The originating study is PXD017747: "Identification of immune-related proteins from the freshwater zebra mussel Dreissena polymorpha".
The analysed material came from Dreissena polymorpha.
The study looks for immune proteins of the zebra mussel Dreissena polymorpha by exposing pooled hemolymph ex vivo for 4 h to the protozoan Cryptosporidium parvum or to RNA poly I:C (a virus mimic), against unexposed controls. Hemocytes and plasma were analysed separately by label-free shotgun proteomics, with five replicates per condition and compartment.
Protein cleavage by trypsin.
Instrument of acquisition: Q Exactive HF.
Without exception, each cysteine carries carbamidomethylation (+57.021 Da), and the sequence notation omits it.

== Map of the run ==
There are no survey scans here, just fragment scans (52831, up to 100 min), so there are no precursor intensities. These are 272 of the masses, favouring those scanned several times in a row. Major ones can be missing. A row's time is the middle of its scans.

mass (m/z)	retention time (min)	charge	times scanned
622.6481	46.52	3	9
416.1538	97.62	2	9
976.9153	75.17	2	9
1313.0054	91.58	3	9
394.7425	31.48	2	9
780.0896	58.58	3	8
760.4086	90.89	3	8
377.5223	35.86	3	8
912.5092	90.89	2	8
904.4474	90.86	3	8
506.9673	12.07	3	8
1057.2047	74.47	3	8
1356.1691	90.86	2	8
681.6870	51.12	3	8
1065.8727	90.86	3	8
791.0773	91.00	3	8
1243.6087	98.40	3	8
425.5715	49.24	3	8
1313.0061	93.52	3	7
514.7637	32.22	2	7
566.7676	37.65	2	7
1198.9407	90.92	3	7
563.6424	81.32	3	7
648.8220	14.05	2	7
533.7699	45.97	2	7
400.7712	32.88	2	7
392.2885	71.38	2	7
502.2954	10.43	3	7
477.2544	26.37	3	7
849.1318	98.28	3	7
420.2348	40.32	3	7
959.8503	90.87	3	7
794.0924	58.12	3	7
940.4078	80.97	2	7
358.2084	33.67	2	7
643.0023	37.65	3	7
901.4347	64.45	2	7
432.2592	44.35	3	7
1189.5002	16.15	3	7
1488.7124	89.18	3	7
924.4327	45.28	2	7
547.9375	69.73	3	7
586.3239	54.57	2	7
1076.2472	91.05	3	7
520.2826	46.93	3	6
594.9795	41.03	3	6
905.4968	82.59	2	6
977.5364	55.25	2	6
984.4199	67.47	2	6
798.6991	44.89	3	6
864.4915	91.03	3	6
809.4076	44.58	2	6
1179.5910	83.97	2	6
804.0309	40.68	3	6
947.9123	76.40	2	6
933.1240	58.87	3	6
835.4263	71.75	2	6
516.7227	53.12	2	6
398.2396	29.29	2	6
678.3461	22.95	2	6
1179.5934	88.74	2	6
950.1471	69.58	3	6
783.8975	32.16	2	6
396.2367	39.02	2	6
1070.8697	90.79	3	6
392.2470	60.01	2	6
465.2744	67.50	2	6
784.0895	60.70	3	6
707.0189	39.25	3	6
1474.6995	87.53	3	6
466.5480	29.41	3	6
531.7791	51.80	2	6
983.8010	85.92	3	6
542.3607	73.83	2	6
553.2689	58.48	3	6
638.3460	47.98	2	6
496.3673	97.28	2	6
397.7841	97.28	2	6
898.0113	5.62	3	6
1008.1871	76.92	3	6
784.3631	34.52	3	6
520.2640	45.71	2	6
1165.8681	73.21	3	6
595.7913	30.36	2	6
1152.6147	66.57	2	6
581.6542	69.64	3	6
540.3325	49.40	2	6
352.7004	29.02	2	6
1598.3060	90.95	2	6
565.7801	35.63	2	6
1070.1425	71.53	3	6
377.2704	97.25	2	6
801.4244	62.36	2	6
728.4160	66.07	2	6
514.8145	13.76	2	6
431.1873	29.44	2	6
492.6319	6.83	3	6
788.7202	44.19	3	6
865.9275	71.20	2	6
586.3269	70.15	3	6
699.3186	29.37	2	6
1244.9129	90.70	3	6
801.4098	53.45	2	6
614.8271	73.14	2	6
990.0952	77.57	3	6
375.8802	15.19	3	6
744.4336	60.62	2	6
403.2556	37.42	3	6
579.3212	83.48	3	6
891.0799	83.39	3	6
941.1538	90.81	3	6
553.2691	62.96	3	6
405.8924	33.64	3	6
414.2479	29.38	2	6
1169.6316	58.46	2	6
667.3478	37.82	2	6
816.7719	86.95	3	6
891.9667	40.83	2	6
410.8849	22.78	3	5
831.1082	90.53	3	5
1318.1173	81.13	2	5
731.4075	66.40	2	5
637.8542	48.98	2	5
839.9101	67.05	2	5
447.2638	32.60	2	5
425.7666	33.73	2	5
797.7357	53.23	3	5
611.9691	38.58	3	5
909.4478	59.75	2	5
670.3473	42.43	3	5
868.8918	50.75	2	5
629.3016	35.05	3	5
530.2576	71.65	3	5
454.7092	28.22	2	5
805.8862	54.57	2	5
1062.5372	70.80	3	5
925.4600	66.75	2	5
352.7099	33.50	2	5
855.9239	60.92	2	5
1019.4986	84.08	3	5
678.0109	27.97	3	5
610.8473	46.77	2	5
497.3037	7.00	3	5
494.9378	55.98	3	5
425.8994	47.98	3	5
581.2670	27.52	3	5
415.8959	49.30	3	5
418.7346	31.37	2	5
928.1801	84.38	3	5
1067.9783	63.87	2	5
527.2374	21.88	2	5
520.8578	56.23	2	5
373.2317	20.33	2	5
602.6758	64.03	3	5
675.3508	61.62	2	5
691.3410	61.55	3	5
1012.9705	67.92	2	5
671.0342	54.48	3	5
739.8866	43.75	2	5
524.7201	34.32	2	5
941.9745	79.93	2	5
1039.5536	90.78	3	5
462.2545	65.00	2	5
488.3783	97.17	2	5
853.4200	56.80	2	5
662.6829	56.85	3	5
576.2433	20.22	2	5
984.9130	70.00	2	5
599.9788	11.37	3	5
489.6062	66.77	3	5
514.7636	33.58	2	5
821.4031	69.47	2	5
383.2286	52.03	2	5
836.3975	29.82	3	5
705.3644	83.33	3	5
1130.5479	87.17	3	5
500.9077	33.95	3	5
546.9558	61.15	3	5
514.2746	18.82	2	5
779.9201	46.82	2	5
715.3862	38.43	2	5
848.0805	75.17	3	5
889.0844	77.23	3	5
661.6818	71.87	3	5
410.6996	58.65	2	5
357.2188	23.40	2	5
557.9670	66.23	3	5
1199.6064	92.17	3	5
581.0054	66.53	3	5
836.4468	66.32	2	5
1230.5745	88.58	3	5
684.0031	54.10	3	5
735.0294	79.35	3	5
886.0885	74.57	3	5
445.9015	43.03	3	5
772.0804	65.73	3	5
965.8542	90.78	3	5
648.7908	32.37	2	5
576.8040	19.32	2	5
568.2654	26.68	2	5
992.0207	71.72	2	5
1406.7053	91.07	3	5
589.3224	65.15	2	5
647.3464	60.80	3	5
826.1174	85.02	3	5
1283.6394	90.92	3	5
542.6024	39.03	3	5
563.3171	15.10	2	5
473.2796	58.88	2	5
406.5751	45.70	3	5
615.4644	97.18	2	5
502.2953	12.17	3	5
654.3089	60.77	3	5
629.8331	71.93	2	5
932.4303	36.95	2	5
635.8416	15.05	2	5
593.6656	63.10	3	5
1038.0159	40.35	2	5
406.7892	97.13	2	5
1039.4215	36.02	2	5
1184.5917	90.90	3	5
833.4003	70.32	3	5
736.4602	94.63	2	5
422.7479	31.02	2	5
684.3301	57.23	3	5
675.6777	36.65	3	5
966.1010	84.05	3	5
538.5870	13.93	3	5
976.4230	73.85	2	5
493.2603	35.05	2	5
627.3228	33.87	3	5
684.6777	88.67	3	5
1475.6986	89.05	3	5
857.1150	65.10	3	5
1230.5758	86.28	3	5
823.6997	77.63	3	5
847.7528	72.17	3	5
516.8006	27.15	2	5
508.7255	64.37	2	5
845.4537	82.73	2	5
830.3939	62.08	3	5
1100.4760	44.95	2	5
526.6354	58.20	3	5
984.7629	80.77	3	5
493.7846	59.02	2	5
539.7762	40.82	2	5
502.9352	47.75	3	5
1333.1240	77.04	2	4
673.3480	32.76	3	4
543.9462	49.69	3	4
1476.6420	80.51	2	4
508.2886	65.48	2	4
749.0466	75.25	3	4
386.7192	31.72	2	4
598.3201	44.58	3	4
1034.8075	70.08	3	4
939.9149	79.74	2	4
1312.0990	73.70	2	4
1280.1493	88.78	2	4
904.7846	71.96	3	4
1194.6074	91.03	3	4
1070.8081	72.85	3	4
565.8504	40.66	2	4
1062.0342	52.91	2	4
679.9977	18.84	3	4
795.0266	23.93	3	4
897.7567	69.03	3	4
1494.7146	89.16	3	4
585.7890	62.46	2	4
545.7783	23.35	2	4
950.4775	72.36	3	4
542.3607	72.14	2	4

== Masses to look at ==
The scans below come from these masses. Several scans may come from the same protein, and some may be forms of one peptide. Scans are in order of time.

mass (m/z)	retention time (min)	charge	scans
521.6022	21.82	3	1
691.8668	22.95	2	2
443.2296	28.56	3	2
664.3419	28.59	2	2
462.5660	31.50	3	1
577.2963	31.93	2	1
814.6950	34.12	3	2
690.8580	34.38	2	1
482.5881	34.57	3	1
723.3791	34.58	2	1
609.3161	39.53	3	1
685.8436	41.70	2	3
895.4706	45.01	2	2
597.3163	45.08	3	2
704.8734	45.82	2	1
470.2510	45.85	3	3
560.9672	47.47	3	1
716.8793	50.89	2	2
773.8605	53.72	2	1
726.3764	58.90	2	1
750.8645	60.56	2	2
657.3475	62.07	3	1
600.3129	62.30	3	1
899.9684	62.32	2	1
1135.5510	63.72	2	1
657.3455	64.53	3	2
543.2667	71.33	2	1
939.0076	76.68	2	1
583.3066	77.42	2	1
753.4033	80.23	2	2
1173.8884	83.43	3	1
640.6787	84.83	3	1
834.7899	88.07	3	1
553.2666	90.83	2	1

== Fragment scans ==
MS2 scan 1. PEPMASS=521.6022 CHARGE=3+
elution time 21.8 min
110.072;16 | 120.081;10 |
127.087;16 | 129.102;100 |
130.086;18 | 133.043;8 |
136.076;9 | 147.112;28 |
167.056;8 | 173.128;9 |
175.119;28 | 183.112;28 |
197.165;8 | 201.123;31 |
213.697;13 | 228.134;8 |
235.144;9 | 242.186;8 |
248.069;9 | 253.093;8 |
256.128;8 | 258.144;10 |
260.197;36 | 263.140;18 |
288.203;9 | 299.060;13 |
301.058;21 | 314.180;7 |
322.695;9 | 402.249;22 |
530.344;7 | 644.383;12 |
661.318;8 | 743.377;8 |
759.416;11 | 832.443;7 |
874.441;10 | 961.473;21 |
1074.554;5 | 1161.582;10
Peptide matches:
1) KICSLSDDNKNLR 99%
Source protein: Transmembrane protein 192 (DPMN_075585, A0A9D4BMM9)
Identified fragments:
ion	m/z
y1	175.119
y3	402.249
y8	961.473
y5	644.383
y6	759.416
y7	874.441
y10	1161.582
y2	288.203
y5++	322.695
immonium C(cam)	133.043
b2	242.186
y11++	661.318
y5-NH3++	314.180
y4	530.344
y9	1074.554

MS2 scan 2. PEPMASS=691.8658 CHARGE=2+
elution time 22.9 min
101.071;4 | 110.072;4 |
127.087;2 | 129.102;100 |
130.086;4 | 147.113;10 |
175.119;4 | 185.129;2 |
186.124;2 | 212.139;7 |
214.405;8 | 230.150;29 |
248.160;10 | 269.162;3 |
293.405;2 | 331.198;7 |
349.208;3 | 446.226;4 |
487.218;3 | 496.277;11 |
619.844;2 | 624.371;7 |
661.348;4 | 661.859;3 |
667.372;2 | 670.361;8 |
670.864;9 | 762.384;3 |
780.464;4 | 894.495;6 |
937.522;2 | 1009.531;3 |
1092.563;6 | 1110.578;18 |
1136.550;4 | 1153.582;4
Peptide matches: unidentified

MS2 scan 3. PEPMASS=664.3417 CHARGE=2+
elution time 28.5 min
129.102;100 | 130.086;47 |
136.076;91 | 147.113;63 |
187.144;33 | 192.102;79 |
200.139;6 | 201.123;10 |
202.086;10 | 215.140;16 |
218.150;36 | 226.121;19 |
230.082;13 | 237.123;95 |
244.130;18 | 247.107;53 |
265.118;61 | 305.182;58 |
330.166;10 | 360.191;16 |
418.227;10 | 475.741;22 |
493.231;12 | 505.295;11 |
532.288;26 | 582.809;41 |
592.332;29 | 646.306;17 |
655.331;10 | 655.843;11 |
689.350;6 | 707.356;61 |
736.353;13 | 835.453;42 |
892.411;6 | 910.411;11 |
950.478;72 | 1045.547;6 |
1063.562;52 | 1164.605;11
Peptide matches:
1) YTLDKDSSISAK 99%
Source protein: Voltage-dependent anion-selective channel protein 2 (DPMN_181893, A0A9D4DEK2)
Identified fragments:
ion	m/z
y1-H2O	129.102
a2	237.123
immonium Y	136.076
y9	950.478
y1	147.113
y7	707.356
b2	265.118
y3	305.182
b2-H2O	247.107
y10	1063.562
y1-NH3	130.086
y8	835.453
y11++	582.809
y2	218.150
int TL-CO	187.144
y6	592.332
y10++	532.288
y9++	475.741
int DK	244.130
b3-H2O	360.191
int TL	215.140
b6	736.353
b4	493.231
y11	1164.605
y5	505.295
b8	910.411
y8++	418.227
p-H2O++	655.331
int TLD	330.166
y2-NH3	201.123
y2-H2O	200.139
y10-H2O	1045.547
b8-H2O	892.411
y7-H2O	689.350

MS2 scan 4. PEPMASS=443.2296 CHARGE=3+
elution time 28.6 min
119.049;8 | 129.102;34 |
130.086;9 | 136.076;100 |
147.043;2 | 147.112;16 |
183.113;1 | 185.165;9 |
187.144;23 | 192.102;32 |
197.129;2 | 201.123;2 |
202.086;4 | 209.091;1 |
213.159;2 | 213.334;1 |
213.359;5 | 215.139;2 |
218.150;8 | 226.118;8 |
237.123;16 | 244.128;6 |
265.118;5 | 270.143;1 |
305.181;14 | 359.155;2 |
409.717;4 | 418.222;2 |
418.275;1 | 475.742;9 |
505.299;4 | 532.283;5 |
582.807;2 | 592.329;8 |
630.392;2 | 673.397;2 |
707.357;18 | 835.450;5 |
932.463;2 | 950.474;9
The same neutral mass as scan 3, at another charge and at about the same time. Recurring here: scan 3's y5, y6, y7, y8, y9, y9++, y10++ and y11++.
Peptide matches:
1) YTLDKDSSISAK 99%
Source protein: Voltage-dependent anion-selective channel protein 2 (DPMN_181893, A0A9D4DEK2)
Identified fragments:
ion	m/z
immonium Y	136.076
y1-H2O	129.102
int TL-CO	187.144
y7	707.357
y1	147.112
a2	237.123
y3	305.181
y9	950.474
y9++	475.742
y1-NH3	130.086
y6	592.329
y2	218.150
int DK	244.128
b2	265.118
y8	835.450
y10++	532.283
y8-NH3++	409.717
y5	505.299
y2-NH3	201.123
y11++	582.807
int TL-H2O	197.129
y9-H2O	932.463
int DKD	359.155
int TL	215.139

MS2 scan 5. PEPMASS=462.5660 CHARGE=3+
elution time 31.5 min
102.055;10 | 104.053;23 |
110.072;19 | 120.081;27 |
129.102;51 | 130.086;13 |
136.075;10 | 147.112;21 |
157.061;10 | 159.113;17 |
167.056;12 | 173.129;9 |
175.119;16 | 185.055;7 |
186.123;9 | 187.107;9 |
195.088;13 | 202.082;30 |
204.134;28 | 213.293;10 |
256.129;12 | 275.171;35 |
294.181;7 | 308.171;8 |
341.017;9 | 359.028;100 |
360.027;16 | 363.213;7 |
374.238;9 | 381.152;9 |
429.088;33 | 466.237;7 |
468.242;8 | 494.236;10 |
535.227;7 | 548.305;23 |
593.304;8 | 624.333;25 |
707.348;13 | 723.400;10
Peptide matches:
1) GEGHIVNMSSVAGK 99%
Source protein: Dehydrogenase/reductase SDR family member 7 (DPMN_101897, A0A9D4LLX1)
Identified fragments:
ion	m/z
y1-H2O	129.102
y3	275.171
y2	204.134
y6	548.305
immonium M	104.053
y1	147.112
immonium H	110.072
y1-NH3	130.086
b7	707.348
b5	494.236
immonium E	102.055
y4	374.238
y2-H2O	186.123
b4	381.152
y2-NH3	187.107
b6	593.304
int GHI	308.171
a5	466.237

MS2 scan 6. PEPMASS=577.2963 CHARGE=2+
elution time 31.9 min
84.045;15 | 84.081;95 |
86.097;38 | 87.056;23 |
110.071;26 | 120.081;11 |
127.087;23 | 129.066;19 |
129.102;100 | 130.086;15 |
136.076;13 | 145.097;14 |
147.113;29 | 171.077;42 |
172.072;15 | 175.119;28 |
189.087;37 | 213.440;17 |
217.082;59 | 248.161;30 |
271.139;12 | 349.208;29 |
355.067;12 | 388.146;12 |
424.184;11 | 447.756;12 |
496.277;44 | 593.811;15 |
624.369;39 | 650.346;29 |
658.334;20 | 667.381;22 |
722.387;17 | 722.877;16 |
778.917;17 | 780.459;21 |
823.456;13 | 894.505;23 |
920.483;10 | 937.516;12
Peptide matches:
1) TDNGVK(carb)FTTK 90%
Source protein: Voltage-dependent anion-selective channel protein 2 (DPMN_181893, A0A9D4DEK2)
Identified fragments:
ion	m/z
y1-H2O	129.102
immonium K-NH3	84.081
b2	217.082
y4	496.277
a2	189.087
y2	248.161
y5-NH3	650.346
y3	349.208
y1	147.113
immonium N	87.056
y5	667.381
y1-NH3	130.086
y8	937.516
b4	388.146
int NGV	271.139
immonium F	120.081
y8-NH3	920.483

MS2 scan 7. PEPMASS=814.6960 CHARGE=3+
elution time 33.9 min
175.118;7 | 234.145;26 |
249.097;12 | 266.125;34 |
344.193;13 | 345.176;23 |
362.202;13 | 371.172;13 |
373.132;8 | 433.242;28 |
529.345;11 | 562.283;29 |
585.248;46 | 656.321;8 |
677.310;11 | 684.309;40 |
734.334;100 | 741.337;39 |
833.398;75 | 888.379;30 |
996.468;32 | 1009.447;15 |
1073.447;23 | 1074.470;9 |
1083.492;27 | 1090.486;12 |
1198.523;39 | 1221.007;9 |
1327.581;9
Peptide matches: no reliable match

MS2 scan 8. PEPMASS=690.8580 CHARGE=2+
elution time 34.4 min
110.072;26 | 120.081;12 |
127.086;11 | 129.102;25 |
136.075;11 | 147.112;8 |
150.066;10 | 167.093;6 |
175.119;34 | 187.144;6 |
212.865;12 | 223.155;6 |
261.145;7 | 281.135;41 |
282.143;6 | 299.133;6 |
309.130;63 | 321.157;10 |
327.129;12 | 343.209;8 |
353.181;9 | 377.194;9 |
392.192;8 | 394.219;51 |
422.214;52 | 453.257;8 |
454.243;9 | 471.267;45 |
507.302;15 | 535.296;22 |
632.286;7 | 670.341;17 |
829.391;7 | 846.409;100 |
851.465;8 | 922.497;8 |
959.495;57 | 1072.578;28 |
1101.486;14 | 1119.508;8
Peptide matches:
1) GGGHILPYDQPAR 99%
Source protein: Carboxypeptidase (DPMN_057838, A0A9D4C0Z6)
Identified fragments:
ion	m/z
y7	846.409
b4	309.130
y8	959.495
b5	422.214
a5	394.219
y4	471.267
a4	281.135
y1	175.119
y9	1072.578
immonium H	110.072
b6	535.296
a6	507.302
immonium Y	136.075
y4-NH3	454.243
y4-H2O	453.257
y3	343.209
y7-NH3	829.391

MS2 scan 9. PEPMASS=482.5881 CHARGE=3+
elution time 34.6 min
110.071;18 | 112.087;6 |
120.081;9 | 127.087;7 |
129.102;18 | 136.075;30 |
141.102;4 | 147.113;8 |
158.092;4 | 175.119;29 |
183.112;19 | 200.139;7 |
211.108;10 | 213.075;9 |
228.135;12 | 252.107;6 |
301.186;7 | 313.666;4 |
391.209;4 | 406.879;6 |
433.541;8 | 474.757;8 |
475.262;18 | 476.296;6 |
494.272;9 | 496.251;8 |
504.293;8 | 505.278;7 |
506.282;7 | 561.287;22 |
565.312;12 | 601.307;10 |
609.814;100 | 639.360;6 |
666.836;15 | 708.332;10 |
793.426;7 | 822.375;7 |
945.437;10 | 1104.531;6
Peptide matches:
1) INPGDREVAGYVR 99%
Source protein: Carboxypeptidase (DPMN_057838, A0A9D4C0Z6)
Identified fragments:
ion	m/z
y11++	609.814
immonium Y	136.075
y1	175.119
y10++	561.287
y8++	475.262
y12++	666.836
y5	565.312
b2	228.135
y11-NH3++	601.307
b2-NH3	211.108
y4	494.272
b10-H2O++	496.251
a2	200.139
y7	793.426
y11+++	406.879
y10-NH3	1104.531
immonium R-NH3	112.087
y1-NH3	158.092

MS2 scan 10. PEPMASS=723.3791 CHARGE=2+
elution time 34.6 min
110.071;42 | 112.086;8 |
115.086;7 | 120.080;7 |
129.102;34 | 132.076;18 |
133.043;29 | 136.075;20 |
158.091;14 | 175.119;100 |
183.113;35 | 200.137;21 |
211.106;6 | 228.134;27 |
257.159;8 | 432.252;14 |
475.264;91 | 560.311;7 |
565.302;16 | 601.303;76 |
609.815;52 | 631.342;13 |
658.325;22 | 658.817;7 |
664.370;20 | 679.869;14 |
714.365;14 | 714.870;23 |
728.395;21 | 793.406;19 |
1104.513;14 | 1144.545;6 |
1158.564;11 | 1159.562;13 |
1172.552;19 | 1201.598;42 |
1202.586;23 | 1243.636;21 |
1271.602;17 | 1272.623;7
Same neutral mass as scan 9, in a different charge state and at about the same time. Shared peaks include that scan's b2, y1, y5, y8++ and y11++.
Peptide matches:
1) INPGDREVAGYVR 99%
Source protein: Carboxypeptidase (DPMN_057838, A0A9D4C0Z6)
Identified fragments:
ion	m/z
y1	175.119
y8++	475.264
y11-NH3++	601.303
y11++	609.815
y11-NH3	1201.598
b2	228.134
p-NH3++	714.870
y12-NH3++	658.325
a2	200.137
y6	664.370
immonium Y	136.075
y7	793.406
b11	1172.552
y5	565.302
p-H2O++	714.365
y1-NH3	158.091
y2-NH3	257.159
immonium R-NH3	112.086
b2-NH3	211.106

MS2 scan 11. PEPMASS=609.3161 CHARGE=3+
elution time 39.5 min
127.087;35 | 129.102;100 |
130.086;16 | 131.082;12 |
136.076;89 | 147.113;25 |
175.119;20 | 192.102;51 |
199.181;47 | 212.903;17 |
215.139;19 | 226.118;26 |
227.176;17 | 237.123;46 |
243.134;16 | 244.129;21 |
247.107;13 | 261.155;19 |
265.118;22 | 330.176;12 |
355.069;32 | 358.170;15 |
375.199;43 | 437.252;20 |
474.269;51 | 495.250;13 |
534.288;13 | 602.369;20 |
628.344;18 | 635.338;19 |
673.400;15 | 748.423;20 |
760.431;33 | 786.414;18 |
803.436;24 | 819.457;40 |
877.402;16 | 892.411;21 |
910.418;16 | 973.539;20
Peptide matches: unknown

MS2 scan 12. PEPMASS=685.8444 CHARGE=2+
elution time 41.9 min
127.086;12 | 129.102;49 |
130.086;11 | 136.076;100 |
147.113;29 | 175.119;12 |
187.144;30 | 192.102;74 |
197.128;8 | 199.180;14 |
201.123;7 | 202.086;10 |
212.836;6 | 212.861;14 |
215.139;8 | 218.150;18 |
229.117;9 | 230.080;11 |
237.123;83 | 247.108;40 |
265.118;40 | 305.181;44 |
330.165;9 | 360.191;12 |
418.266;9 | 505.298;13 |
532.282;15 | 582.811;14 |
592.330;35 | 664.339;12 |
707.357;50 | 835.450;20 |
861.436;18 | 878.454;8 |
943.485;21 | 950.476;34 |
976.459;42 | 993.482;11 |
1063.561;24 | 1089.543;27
Peptide matches: no peptide assigned

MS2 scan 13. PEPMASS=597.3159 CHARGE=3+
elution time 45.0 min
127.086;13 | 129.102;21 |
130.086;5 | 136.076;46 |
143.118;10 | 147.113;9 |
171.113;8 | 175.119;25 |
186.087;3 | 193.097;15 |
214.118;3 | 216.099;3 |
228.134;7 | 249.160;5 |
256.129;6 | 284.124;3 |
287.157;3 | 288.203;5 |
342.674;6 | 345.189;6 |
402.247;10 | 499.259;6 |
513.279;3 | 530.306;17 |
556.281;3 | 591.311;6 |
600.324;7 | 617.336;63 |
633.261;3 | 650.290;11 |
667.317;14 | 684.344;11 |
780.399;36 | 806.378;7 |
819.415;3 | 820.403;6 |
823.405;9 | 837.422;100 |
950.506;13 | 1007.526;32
Peptide matches:
1) VNNK(carb)GQVGLGYSQNIR 85%
2) another sequence or form 15%
Source protein: Voltage-dependent anion-selective channel protein 2 (DPMN_181893, A0A9D4DEK2)
Identified fragments:
ion	m/z
y7	837.422
y5	617.336
immonium Y	136.076
y6	780.399
y9	1007.526
y1	175.119
y4	530.306
b6-NH3	667.317
y8	950.506
b6	684.344
int GL-CO	143.118
y3	402.247
b8-NH3	823.405
int GL	171.113
int QV	228.134
b6++	342.674
b4	499.259
p-H2O+++	591.311
y2	288.203
b5	556.281
y4-NH3	513.279
int GQ	186.087
b2	214.118
int SQ	216.099
y7-H2O	819.415

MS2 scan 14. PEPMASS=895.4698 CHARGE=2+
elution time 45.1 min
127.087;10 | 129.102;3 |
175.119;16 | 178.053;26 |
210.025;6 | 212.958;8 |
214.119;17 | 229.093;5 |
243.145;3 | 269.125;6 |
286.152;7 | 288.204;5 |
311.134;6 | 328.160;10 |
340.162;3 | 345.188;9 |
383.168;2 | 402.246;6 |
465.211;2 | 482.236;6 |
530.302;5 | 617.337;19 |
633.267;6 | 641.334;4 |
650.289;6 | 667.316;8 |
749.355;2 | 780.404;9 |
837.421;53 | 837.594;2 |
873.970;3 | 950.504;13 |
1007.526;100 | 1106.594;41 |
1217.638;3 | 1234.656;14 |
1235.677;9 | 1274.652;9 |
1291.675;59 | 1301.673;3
The same neutral mass as scan 13, in a different charge state and at about the same time. Shared peaks include scan 13's y2, y3, y4, y5, y6, y7, y8 and y9.
Peptide matches:
1) VNNK(carb)GQVGLGYSQNIR 90%
Source protein: Voltage-dependent anion-selective channel protein 2 (DPMN_181893, A0A9D4DEK2)
Identified fragments:
ion	m/z
y9	1007.526
y12	1291.675
y7	837.421
y10	1106.594
y5	617.337
b2	214.119
y1	175.119
y11	1234.656
y8	950.504
b3	328.160
y6	780.404
y12-NH3	1274.652
b6-NH3	667.316
int NK(carb)	286.152
b4-NH3	482.236
y3	402.246
b3-NH3	311.134
y4	530.302
int NN	229.093
y2	288.204
y11-NH3	1217.638

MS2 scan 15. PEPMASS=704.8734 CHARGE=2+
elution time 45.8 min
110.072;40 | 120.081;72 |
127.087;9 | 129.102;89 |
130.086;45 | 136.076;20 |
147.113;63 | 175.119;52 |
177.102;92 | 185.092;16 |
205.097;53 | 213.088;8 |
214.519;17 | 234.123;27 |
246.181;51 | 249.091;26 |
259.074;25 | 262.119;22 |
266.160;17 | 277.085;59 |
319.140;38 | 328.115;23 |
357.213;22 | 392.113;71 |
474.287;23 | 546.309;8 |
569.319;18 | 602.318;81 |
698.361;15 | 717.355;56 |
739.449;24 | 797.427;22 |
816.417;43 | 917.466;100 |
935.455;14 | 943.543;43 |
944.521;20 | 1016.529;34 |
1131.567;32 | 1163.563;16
Peptide matches:
1) GFNFGFHKVEVK 99%
Source protein: Voltage-dependent anion-selective channel protein 2 (DPMN_181893, A0A9D4DEK2)
Identified fragments:
ion	m/z
a2	177.102
y1-H2O	129.102
immonium F	120.081
y1	147.113
b2	205.097
y2	246.181
y1-NH3	130.086
y8	943.543
immonium H	110.072
b3	319.140
int FN-CO	234.123
y6	739.449
y4	474.287
int FN	262.119
y3-H2O	357.213
int HK	266.160
b10	1163.563
b8	935.455
Probable second peptide in the scan: M(ox)EDVTVDGALADR, charge 2, m/z 704.32; its peaks: y1 175.119, b2 277.085, b3 392.113, y7 717.355, y8 816.417, y9 917.466, y11 1131.567

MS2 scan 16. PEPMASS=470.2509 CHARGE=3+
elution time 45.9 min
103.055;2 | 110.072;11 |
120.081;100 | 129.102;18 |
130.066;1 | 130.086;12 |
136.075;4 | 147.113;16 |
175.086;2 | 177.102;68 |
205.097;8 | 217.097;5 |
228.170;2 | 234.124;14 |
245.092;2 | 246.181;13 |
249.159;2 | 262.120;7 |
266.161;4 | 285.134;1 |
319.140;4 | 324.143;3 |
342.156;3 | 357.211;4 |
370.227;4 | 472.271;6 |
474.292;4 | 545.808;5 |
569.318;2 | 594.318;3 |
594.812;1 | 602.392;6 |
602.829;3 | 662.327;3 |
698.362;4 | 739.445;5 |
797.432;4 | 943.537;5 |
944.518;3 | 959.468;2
The same neutral mass as scan 15, in a different charge state and at about the same time. Shared peaks include scan 15's b2, b3, y1, y2, y4, y6 and y8.
Peptide matches:
1) GFNFGFHKVEVK 99%
Source protein: Voltage-dependent anion-selective channel protein 2 (DPMN_181893, A0A9D4DEK2)
Identified fragments:
ion	m/z
immonium F	120.081
a2	177.102
y1-H2O	129.102
y1	147.113
int FN-CO	234.124
y2	246.181
y1-NH3	130.086
immonium H	110.072
b2	205.097
int FN	262.120
y8++	472.271
y5	602.392
y9++	545.808
y8	943.537
y6	739.445
b3	319.140
y6++	370.227
y4	474.292
int HK	266.161
y3-H2O	357.211
y10-NH3++	594.318
int GFH	342.156
y10++	602.829
y2-H2O	228.170
int FH	285.134

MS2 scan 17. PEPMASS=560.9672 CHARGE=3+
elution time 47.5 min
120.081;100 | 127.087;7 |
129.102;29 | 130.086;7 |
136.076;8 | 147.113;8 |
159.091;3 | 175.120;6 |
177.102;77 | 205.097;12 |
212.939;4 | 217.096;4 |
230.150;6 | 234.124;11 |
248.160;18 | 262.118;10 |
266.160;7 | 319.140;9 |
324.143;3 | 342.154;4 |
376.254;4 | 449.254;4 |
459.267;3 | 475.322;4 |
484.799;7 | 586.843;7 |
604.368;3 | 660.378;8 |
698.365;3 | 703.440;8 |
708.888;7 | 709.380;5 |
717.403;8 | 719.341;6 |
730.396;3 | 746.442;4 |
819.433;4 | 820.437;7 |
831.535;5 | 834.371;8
Peptide matches: no confident match

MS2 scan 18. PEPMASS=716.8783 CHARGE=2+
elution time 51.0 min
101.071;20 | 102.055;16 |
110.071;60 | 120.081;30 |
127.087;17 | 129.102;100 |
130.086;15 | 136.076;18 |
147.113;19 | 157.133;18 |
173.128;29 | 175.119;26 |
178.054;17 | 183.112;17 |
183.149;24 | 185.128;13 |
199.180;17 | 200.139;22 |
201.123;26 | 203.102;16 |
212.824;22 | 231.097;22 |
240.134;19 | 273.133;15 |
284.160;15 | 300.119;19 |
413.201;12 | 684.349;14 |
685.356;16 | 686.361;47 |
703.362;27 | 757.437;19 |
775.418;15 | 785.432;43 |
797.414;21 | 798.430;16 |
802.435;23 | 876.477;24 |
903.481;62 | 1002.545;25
Peptide matches:
1) LSTEVTVEDQLAK 99%
Source protein: Voltage-dependent anion-selective channel protein 2 (DPMN_181893, A0A9D4DEK2)
Identified fragments:
ion	m/z
y1-H2O	129.102
y8	903.481
a2	173.128
y6	703.362
b2	201.123
y9	1002.545
y7	802.435
y2-H2O	200.139
immonium Q	101.071
y1	147.113
b2-H2O	183.112
y6-H2O	685.356
immonium E	102.055
b3-H2O	284.160
y1-NH3	130.086
b4-H2O	413.201

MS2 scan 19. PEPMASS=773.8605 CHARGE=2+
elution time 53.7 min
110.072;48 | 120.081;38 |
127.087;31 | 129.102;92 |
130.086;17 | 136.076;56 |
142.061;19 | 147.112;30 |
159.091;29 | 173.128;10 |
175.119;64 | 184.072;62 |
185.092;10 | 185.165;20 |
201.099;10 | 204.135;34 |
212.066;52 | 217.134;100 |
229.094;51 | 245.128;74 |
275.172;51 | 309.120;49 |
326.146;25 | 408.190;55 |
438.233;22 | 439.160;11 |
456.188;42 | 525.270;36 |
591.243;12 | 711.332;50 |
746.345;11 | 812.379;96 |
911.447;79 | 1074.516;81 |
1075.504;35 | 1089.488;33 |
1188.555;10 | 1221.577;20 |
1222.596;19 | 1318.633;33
Peptide matches:
1) NNPFYVTGESYAGK 99%
Source protein: Carboxypeptidase (DPMN_057838, A0A9D4C0Z6)
Identified fragments:
ion	m/z
int PF-CO	217.134
y8	812.379
y1-H2O	129.102
y10	1074.516
y9	911.447
int PF	245.128
immonium Y	136.076
int PFY	408.190
b2-NH3	212.066
b2	229.094
y3	275.172
y7	711.332
b3-NH3	309.120
b4-NH3	456.188
immonium F	120.081
y5	525.270
y2	204.135
y12	1318.633
y1	147.112
b3	326.146
y4	438.233
y11	1221.577
y1-NH3	130.086
a2	201.099

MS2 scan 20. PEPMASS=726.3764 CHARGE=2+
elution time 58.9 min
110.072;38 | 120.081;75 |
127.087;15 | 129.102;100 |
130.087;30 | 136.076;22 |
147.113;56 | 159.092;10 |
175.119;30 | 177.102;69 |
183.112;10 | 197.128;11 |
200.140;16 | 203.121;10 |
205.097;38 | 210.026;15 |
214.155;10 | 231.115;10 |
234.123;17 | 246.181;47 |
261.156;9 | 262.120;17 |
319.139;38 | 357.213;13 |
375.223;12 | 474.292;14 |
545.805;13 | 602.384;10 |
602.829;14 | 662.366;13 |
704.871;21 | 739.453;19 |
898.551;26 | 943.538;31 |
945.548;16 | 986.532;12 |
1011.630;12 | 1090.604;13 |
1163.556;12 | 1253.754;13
Peptide matches: unassigned

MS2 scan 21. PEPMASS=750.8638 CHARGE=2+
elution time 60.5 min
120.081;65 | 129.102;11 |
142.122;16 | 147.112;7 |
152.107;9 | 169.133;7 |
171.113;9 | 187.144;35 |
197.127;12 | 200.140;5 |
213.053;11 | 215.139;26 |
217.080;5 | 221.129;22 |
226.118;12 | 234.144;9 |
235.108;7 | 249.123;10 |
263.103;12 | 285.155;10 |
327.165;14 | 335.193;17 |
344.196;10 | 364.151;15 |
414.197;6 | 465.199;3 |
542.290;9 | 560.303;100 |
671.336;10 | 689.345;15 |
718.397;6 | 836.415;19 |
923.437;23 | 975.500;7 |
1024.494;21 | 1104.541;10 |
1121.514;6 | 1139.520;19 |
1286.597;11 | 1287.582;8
Peptide matches:
1) LTFDTSFEPQTSK 99%
Source protein: Voltage-dependent anion-selective channel protein 2 (DPMN_181893, A0A9D4DEK2)
Identified fragments:
ion	m/z
y5	560.303
immonium F	120.081
a2	187.144
b2	215.139
y8	923.437
int TF-CO	221.129
y9	1024.494
y10	1139.520
y7	836.415
y3	335.193
int TFD	364.151
y6	689.345
int PQT	327.165
b2-H2O	197.127
int FD	263.103
int PQ	226.118
y11	1286.597
y1-H2O	129.102
b3-H2O	344.196
y6-H2O	671.336
int TF	249.123
y5-H2O	542.290
y2	234.144
y1	147.112
int SF	235.108
y10-H2O	1121.514
int PQTS	414.197
int DT	217.080
int TFDT	465.199
Probable second peptide in the scan: VANLEEQLDLETK, charge 2, m/z 751.39; its peaks: b2 171.113, b3 285.155, y6 718.397, y8 975.500, y9 1104.541

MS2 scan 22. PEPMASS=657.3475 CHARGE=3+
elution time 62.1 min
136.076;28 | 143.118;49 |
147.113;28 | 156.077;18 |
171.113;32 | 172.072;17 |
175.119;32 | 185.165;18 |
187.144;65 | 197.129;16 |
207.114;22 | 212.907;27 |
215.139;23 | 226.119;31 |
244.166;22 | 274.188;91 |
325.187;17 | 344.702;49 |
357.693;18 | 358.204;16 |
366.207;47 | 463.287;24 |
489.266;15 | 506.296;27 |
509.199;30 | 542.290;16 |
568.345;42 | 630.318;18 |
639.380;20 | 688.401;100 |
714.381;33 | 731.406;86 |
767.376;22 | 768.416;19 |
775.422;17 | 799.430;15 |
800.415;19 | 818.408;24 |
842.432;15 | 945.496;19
Peptide matches:
1) GLKLTFDTSFEPQTSK(carb)K 30%
2) GLKLTFDTSFEPQTSKK(carb) 5%
3) another sequence or form 65%
The site of the modification is ambiguous.
Source protein: Voltage-dependent anion-selective channel protein 2 (DPMN_181893, A0A9D4DEK2), if the peptide is right
Identified fragments (first sequence):
ion	m/z
y6	731.406
a2	143.118
y6++	366.207
y6-NH3	714.381
b2	171.113
y1	147.113
y4	506.296
b15-NH3++	818.408
b9-H2O	945.496
y6-NH3++	357.693
y4-NH3	489.266
y7-H2O	842.432

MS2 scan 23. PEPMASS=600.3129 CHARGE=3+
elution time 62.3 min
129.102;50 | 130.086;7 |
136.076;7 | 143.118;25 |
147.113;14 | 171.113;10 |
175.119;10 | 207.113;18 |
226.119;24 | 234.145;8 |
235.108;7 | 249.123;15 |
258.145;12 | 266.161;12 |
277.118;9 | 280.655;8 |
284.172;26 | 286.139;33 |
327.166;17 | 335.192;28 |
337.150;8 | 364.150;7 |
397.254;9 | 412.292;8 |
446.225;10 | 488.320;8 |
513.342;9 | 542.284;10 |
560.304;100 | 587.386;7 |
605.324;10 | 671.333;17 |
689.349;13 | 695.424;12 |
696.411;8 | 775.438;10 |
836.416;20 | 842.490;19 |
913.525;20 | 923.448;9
Relative to scan 21, the neutral mass is about 298.20 Da heavier. Shared peaks include scan 21's y1, y2, y3, y5, y6, y7 and y8. Shifted by that mass: scan 21's b2 to 513.342 (b5 here).
Peptide matches:
1) GLKLTFDTSFEPQTSK 99%
Source protein: Voltage-dependent anion-selective channel protein 2 (DPMN_181893, A0A9D4DEK2)
Identified fragments:
ion	m/z
y5	560.304
y1-H2O	129.102
y3	335.192
a2	143.118
int PQ	226.119
y7	836.416
int SF-CO	207.113
int PQT	327.166
y6-H2O	671.333
int TF	249.123
y1	147.113
y6	689.349
b7	775.438
y4-NH3	446.225
b2	171.113
y8	923.448
int FE	277.118
b5	513.342
b4	412.292
y5++	280.655
y2	234.145
int SF	235.108
int TFD	364.150
y1-NH3	130.086

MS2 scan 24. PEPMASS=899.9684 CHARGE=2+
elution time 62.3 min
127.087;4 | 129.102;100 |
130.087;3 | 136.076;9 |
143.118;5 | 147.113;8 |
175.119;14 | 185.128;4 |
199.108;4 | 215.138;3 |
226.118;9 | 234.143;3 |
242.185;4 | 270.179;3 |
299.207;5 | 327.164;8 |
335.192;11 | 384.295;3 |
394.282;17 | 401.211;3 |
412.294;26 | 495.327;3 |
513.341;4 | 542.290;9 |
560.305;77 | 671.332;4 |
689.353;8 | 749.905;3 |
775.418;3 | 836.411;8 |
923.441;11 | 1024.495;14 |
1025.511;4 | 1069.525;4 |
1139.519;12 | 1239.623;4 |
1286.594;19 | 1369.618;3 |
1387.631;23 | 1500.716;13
The same neutral mass as scan 23, in a different charge state and at about the same time. The peaks in common include scan 23's b5, y1, y2, y3, y5, y6, y7 and y8.
Peptide matches:
1) GLKLTFDTSFEPQTSK 99%
Source protein: Voltage-dependent anion-selective channel protein 2 (DPMN_181893, A0A9D4DEK2)
Identified fragments:
ion	m/z
y1-H2O	129.102
y5	560.305
b4	412.294
y12	1387.631
y11	1286.594
b4-H2O	394.282
y9	1024.495
y13	1500.716
y10	1139.519
y3	335.192
y8	923.441
y5-H2O	542.290
int PQ	226.118
y1	147.113
y7	836.411
y6	689.353
int PQT	327.164
b3	299.207
a2	143.118
b5	513.341
int LK	242.185
b11	1239.623
y6-H2O	671.332
a4	384.295
y1-NH3	130.087
y12-H2O	1369.618
y2	234.143
int LT	215.138
b5-H2O	495.327

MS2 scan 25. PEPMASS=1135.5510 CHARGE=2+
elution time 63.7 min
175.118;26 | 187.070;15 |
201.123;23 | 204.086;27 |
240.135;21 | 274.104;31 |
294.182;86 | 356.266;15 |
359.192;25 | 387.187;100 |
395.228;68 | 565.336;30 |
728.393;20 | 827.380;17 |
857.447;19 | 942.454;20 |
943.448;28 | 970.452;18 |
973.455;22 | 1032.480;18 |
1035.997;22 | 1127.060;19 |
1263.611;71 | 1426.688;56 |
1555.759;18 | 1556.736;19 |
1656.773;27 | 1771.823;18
Peptide matches:
1) LSGELNTEYKYDEYGLTFK 99%
Source protein: Voltage-dependent anion-selective channel protein 2 (DPMN_181893, A0A9D4DEK2)
Identified fragments:
ion	m/z
b4	387.187
y2	294.182
y10	1263.611
y3	395.228
y11	1426.688
int SGE	274.104
y5	565.336
y13	1656.773
a4	359.192
b2	201.123
b3-H2O	240.135
y15++	942.454
y6	728.393
y7	857.447
b8-NH3	827.380
int GE	187.070

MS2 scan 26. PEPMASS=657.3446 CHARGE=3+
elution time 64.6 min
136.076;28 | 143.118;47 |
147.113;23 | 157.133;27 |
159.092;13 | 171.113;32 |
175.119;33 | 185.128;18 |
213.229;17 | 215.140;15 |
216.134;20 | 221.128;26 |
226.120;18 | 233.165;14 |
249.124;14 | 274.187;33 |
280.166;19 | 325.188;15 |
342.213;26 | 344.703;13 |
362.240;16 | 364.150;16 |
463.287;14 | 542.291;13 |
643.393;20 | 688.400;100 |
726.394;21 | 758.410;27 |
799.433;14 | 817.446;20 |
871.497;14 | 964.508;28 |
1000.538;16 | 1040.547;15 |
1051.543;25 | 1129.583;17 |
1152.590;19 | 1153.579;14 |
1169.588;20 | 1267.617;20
Peptide matches:
1) GLK(carb)LTFDTSFEPQTSKK 90%
Source protein: Voltage-dependent anion-selective channel protein 2 (DPMN_181893, A0A9D4DEK2)
Identified fragments:
ion	m/z
y6	688.400
a2	143.118
b2	171.113
y8	964.508
b3	342.213
int TF-CO	221.128
y9	1051.543
y1	147.113
y7	817.446
y11	1267.617
int SK	216.134
y10	1152.590
int PQ	226.120
y3	362.240
int TFD	364.150
int LT	215.140
b3-NH3	325.188
y7-H2O	799.433
b10	1153.579
y4	463.287
int TF	249.124
int PQTSK	542.291
y6++	344.703

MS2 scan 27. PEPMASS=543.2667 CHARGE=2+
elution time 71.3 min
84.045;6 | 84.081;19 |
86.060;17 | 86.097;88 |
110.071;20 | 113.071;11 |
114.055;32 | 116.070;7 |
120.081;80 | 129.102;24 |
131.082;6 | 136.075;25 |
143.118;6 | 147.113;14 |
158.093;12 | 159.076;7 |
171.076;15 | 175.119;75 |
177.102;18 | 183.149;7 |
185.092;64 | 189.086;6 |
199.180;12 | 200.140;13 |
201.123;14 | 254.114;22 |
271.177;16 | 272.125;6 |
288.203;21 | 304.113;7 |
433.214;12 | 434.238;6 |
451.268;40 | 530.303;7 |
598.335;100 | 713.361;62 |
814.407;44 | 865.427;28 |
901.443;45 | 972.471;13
Peptide matches:
1) (ac)-AASTDFYLR 99%
Source protein: Mago nashi (DPMN_055210, A0A9D4CPJ9)
Identified fragments:
ion	m/z
y4	598.335
immonium L/I	86.097
immonium F	120.081
y1	175.119
b2	185.092
y5	713.361
y7	901.443
y6	814.407
y3	451.268
b1	114.055
immonium Y	136.075
b3-H2O	254.114
y2	288.203
a1	86.060
y2-NH3	271.177
int ST-H2O	171.076
y8	972.471
y1-NH3	158.093
int AS	159.076
int STD	304.113
int ST	189.086
b3	272.125
y3-NH3	434.238
int AS-CO	131.082

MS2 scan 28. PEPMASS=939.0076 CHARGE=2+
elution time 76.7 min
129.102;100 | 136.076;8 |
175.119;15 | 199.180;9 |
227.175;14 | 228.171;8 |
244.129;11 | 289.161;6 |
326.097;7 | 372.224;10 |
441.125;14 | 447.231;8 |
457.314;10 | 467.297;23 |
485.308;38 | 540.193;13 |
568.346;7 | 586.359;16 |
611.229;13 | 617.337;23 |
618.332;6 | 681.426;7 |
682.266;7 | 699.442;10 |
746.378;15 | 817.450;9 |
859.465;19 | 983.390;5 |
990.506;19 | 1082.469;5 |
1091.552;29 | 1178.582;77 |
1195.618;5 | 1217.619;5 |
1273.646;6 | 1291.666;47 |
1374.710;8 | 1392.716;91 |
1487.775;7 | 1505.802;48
Peptide matches:
1) SGVKLTLSTMLEGLSAGGR 99%
Source protein: Voltage-dependent anion-selective channel protein 2 (DPMN_181893, A0A9D4DEK2)
Identified fragments:
ion	m/z
y14	1392.716
y12	1178.582
y15	1505.802
y13	1291.666
b5	485.308
y11	1091.552
y7	617.337
b5-H2O	467.297
y9	859.465
y10	990.506
b6	586.359
y8	746.378
y1	175.119
b3	244.129
a5	457.314
b4	372.224
b7	699.442
y16++	817.450
int VK	228.171
y14-H2O	1374.710
y5	447.231
y15-H2O	1487.775
b7-H2O	681.426
b6-H2O	568.346
y3	289.161
y13-H2O	1273.646

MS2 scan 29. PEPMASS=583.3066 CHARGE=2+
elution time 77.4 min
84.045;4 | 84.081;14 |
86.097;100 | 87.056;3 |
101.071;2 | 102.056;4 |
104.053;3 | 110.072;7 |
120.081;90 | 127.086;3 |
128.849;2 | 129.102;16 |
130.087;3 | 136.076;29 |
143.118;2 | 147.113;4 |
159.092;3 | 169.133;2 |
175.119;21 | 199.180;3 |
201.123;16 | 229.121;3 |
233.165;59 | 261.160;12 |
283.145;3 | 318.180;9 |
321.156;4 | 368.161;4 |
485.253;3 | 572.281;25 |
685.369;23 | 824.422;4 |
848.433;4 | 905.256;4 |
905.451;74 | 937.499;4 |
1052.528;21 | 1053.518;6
Peptide matches:
1) LFGYLSFYR 99%
Source protein: Transmembrane protein 192 (DPMN_075585, A0A9D4BMM9)
Identified fragments:
ion	m/z
immonium L/I	86.097
immonium F	120.081
y7	905.451
a2	233.165
immonium Y	136.076
y4	572.281
y5	685.369
y1	175.119
y8	1052.528
int LS	201.123
b2	261.160
b3	318.180
y2-NH3	321.156
int FGY	368.161
y6	848.433
y3	485.253

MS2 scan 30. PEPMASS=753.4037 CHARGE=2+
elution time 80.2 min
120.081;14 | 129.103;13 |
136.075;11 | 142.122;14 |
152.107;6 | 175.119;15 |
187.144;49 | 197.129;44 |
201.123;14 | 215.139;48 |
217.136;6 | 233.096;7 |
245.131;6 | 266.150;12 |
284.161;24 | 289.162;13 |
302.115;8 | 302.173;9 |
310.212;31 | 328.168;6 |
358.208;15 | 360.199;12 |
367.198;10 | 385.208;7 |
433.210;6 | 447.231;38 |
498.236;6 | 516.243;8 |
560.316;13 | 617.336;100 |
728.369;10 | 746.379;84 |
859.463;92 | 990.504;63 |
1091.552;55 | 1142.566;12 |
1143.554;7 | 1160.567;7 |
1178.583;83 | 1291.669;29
Against scan 28, this peptide measures about 371.21 Da lighter. The peaks in common include that scan's y5, y7, y8, y9, y10, y11, y12 and y13.
Peptide matches:
1) LTLSTMLEGLSAGGR 99%
Source protein: Voltage-dependent anion-selective channel protein 2 (DPMN_181893, A0A9D4DEK2)
Identified fragments:
ion	m/z
y7	617.336
y9	859.463
y8	746.379
y12	1178.583
y10	990.504
y11	1091.552
a2	187.144
b2	215.139
b2-H2O	197.129
y5	447.231
b3-H2O	310.212
y13	1291.669
int TLS-H2O	284.161
y1	175.119
int LS	201.123
y6	560.316
y3	289.162
y4	360.199
y8-H2O	728.369
int TLS	302.173
int TM	233.096
y12-H2O	1160.567
int LSTM	433.210
int ML-CO	217.136
int ML	245.131

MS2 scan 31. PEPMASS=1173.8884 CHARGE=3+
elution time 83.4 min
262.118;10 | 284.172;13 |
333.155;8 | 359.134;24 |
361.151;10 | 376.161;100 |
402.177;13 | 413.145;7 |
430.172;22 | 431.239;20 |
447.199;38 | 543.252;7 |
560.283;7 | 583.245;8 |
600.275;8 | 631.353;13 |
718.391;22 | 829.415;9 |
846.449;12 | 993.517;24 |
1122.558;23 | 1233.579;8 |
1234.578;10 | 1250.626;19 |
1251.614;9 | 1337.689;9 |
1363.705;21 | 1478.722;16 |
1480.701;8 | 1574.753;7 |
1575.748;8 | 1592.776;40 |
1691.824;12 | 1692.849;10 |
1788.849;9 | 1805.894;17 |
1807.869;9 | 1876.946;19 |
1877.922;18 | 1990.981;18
Peptide matches:
1) NNFALGYSADDFTLNANVNDLQEFQSSIFHK 98%
Source protein: Voltage-dependent anion-selective channel protein 2 (DPMN_181893, A0A9D4DEK2)
Identified fragments:
ion	m/z
b3	376.161
y13	1592.776
b4	447.199
b3-NH3	359.134
y8	993.517
y9	1122.558
y6	718.391
b4-NH3	430.172
y11	1363.705
y3	431.239
y10	1250.626
y16	1876.946
y17	1990.981
y15	1805.894
y12	1478.722
y2	284.172
y5	631.353
y14	1691.824
y7	846.449
int NF	262.118
y10-NH3 M+1	1234.578
y15-NH3	1788.849
y7-NH3	829.415
y10-NH3	1233.579
y26++	1480.701
y13-NH3	1575.748
int NFA	333.155
b6-NH3	600.275
y13-H2O	1574.753
b5-NH3	543.252
b5	560.283

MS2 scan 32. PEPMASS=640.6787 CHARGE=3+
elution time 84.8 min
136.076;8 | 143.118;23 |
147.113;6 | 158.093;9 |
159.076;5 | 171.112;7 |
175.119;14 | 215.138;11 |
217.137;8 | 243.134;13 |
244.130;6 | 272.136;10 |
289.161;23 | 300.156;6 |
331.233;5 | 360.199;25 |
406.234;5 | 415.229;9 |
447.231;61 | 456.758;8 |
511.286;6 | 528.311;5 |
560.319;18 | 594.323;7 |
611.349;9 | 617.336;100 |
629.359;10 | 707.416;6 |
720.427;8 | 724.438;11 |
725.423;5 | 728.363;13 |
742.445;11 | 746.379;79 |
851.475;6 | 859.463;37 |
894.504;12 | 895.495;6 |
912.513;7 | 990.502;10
Against scan 28, the neutral mass is about 43.01 Da heavier. The peaks in common include scan 28's b3, y1, y3, y5, y7, y8, y9 and y10. Shifted by that mass: that scan's b4 to 415.229, b5 to 528.311, b6 to 629.359, b7 to 742.445.
Peptide matches:
1) SGVK(carb)LTLSTMLEGLSAGGR 85%
2) another sequence or form 15%
Source protein: Voltage-dependent anion-selective channel protein 2 (DPMN_181893, A0A9D4DEK2)
Identified fragments:
ion	m/z
y7	617.336
y8	746.379
y5	447.231
y9	859.463
y4	360.199
int GL-CO	143.118
y3	289.161
y6	560.319
y1	175.119
y8-H2O	728.363
int LE	243.134
b7	742.445
int LT	215.138
b7-H2O	724.438
y10	990.502
y3-NH3	272.136
b6	629.359
y1-NH3	158.093
b6-H2O	611.349
b4	415.229
b9-H2O++	456.758
b9-H2O	912.513
int GL	171.112
b3	244.130
b5-NH3	511.286
int LEG	300.156
b7-NH3	725.423
b5	528.311
b8-H2O++	406.234
int SA	159.076

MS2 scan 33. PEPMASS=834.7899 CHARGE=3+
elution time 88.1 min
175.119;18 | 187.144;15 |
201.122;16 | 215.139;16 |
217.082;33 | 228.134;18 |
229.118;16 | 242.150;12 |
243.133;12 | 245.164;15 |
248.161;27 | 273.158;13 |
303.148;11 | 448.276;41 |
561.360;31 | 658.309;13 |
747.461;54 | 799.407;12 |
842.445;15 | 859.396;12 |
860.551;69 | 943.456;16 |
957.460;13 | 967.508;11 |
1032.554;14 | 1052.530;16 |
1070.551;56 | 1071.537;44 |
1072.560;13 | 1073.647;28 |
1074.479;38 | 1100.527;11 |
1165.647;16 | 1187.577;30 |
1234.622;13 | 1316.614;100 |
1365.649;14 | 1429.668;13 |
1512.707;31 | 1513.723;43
Peptide matches:
1) TDLQVDRDMLEINVLSVLSLTK 99%
Source protein: Dehydrogenase/reductase SDR family member 7 (DPMN_101897, A0A9D4LLX1)
Identified fragments:
ion	m/z
b11	1316.614
y8	860.551
y7	747.461
y4	448.276
b9	1074.479
b2	217.082
y5	561.360
b10	1187.577
y10	1073.647
y2	248.161
int QV	228.134
int DL	229.118
int LS	201.122
b8	943.456
int LT	215.139
int LT-CO	187.144
int LQ	242.150
int LE	243.133

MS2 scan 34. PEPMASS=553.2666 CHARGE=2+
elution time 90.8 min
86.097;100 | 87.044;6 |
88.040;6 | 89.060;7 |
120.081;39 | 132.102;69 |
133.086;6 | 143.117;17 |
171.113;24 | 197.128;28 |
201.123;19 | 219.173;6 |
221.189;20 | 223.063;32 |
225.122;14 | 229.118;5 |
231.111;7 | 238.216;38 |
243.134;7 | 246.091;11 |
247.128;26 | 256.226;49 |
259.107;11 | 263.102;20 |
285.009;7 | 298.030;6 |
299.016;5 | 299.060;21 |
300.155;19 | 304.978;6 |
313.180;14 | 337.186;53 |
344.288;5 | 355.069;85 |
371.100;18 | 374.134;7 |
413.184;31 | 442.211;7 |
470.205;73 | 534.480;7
Peptide matches:
1) (pyro)-QIGMGLEFDL 99%
Source protein: Voltage-dependent anion-selective channel protein 2 (DPMN_181893, A0A9D4DEK2)
Identified fragments:
ion	m/z
immonium L/I	86.097
b5	470.205
y1	132.102
immonium F	120.081
b4	413.184
a2	197.128
y2	247.128
int IG	171.113
int FD	263.102
int GLE	300.155
int IG-CO	143.117
b2	225.122
int GMG	246.091
a5	442.211
int LE	243.134
immonium D	88.040
y2-H2O	229.118

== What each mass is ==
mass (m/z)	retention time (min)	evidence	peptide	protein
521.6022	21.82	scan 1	KICSLSDDNKNLR	Transmembrane protein 192 (A0A9D4BMM9)
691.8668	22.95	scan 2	unlabelled	-
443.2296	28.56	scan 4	YTLDKDSSISAK	Voltage-dependent anion-selective channel protein 2 (A0A9D4DEK2)
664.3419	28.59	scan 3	YTLDKDSSISAK	Voltage-dependent anion-selective channel protein 2 (A0A9D4DEK2)
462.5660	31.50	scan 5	GEGHIVNMSSVAGK	Dehydrogenase/reductase SDR family member 7 (A0A9D4LLX1)
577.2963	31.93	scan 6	TDNGVK(carb)FTTK	Voltage-dependent anion-selective channel protein 2 (A0A9D4DEK2)
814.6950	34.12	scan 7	unlabelled	-
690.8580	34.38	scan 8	GGGHILPYDQPAR	Carboxypeptidase (A0A9D4C0Z6)
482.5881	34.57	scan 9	INPGDREVAGYVR	Carboxypeptidase (A0A9D4C0Z6)
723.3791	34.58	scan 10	INPGDREVAGYVR	Carboxypeptidase (A0A9D4C0Z6)
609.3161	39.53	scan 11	unlabelled	-
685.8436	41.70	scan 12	unlabelled	-
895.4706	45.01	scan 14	VNNK(carb)GQVGLGYSQNIR	Voltage-dependent anion-selective channel protein 2 (A0A9D4DEK2)
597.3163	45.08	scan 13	VNNK(carb)GQVGLGYSQNIR	Voltage-dependent anion-selective channel protein 2 (A0A9D4DEK2)
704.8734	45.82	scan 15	GFNFGFHKVEVK	Voltage-dependent anion-selective channel protein 2 (A0A9D4DEK2)
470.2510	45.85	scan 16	GFNFGFHKVEVK	Voltage-dependent anion-selective channel protein 2 (A0A9D4DEK2)
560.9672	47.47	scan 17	unlabelled	-
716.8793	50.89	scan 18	LSTEVTVEDQLAK	Voltage-dependent anion-selective channel protein 2 (A0A9D4DEK2)
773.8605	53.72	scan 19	NNPFYVTGESYAGK	Carboxypeptidase (A0A9D4C0Z6)
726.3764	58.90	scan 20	unlabelled	-
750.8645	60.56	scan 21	LTFDTSFEPQTSK	Voltage-dependent anion-selective channel protein 2 (A0A9D4DEK2)
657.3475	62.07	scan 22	GLKLTFDTSFEPQTSK(carb)K (only a guess)	Voltage-dependent anion-selective channel protein 2 (A0A9D4DEK2), if the peptide is right
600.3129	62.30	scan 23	GLKLTFDTSFEPQTSK	Voltage-dependent anion-selective channel protein 2 (A0A9D4DEK2)
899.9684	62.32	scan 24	GLKLTFDTSFEPQTSK	Voltage-dependent anion-selective channel protein 2 (A0A9D4DEK2)
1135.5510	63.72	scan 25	LSGELNTEYKYDEYGLTFK	Voltage-dependent anion-selective channel protein 2 (A0A9D4DEK2)
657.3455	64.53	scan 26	GLK(carb)LTFDTSFEPQTSKK	Voltage-dependent anion-selective channel protein 2 (A0A9D4DEK2)
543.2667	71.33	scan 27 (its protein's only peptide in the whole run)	(ac)-AASTDFYLR	Mago nashi (A0A9D4CPJ9) (rests on one peptide)
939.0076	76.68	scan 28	SGVKLTLSTMLEGLSAGGR	Voltage-dependent anion-selective channel protein 2 (A0A9D4DEK2)
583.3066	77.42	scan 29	LFGYLSFYR	Transmembrane protein 192 (A0A9D4BMM9)
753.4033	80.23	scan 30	LTLSTMLEGLSAGGR	Voltage-dependent anion-selective channel protein 2 (A0A9D4DEK2)
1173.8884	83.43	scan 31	NNFALGYSADDFTLNANVNDLQEFQSSIFHK	Voltage-dependent anion-selective channel protein 2 (A0A9D4DEK2)
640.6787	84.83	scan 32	SGVK(carb)LTLSTMLEGLSAGGR	Voltage-dependent anion-selective channel protein 2 (A0A9D4DEK2)
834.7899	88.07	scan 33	TDLQVDRDMLEINVLSVLSLTK	Dehydrogenase/reductase SDR family member 7 (A0A9D4LLX1)
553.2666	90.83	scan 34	(pyro)-QIGMGLEFDL	Voltage-dependent anion-selective channel protein 2 (A0A9D4DEK2)

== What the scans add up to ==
- Scans 1 and 29: 2 peptides of Transmembrane protein 192 (DPMN_075585, A0A9D4BMM9). These scans cover residues 111-119 and 250-262 of its 266 residues.
- Scans 3, 4, 6, 13, 14, 15, 16, 18, 21, 23, 24, 25, 26, 28, 30, 31, 32 and 34: 13 peptides of Voltage-dependent anion-selective channel protein 2 (DPMN_181893, A0A9D4DEK2). These scans cover residues 20-31, 34-43, 53-71, 80-109, 166-196 and 224-280 of its 280 residues. Scan 22 may belong here too.
- Scans 5 and 33: 2 peptides of Dehydrogenase/reductase SDR family member 7 (DPMN_101897, A0A9D4LLX1). These scans cover residues 146-167 and 177-190 of its 319 residues.
- Scans 8, 9, 10 and 19: 3 peptides of Carboxypeptidase (DPMN_057838, A0A9D4C0Z6). These scans cover residues 197-210, 425-437 and 450-462 of its 477 residues.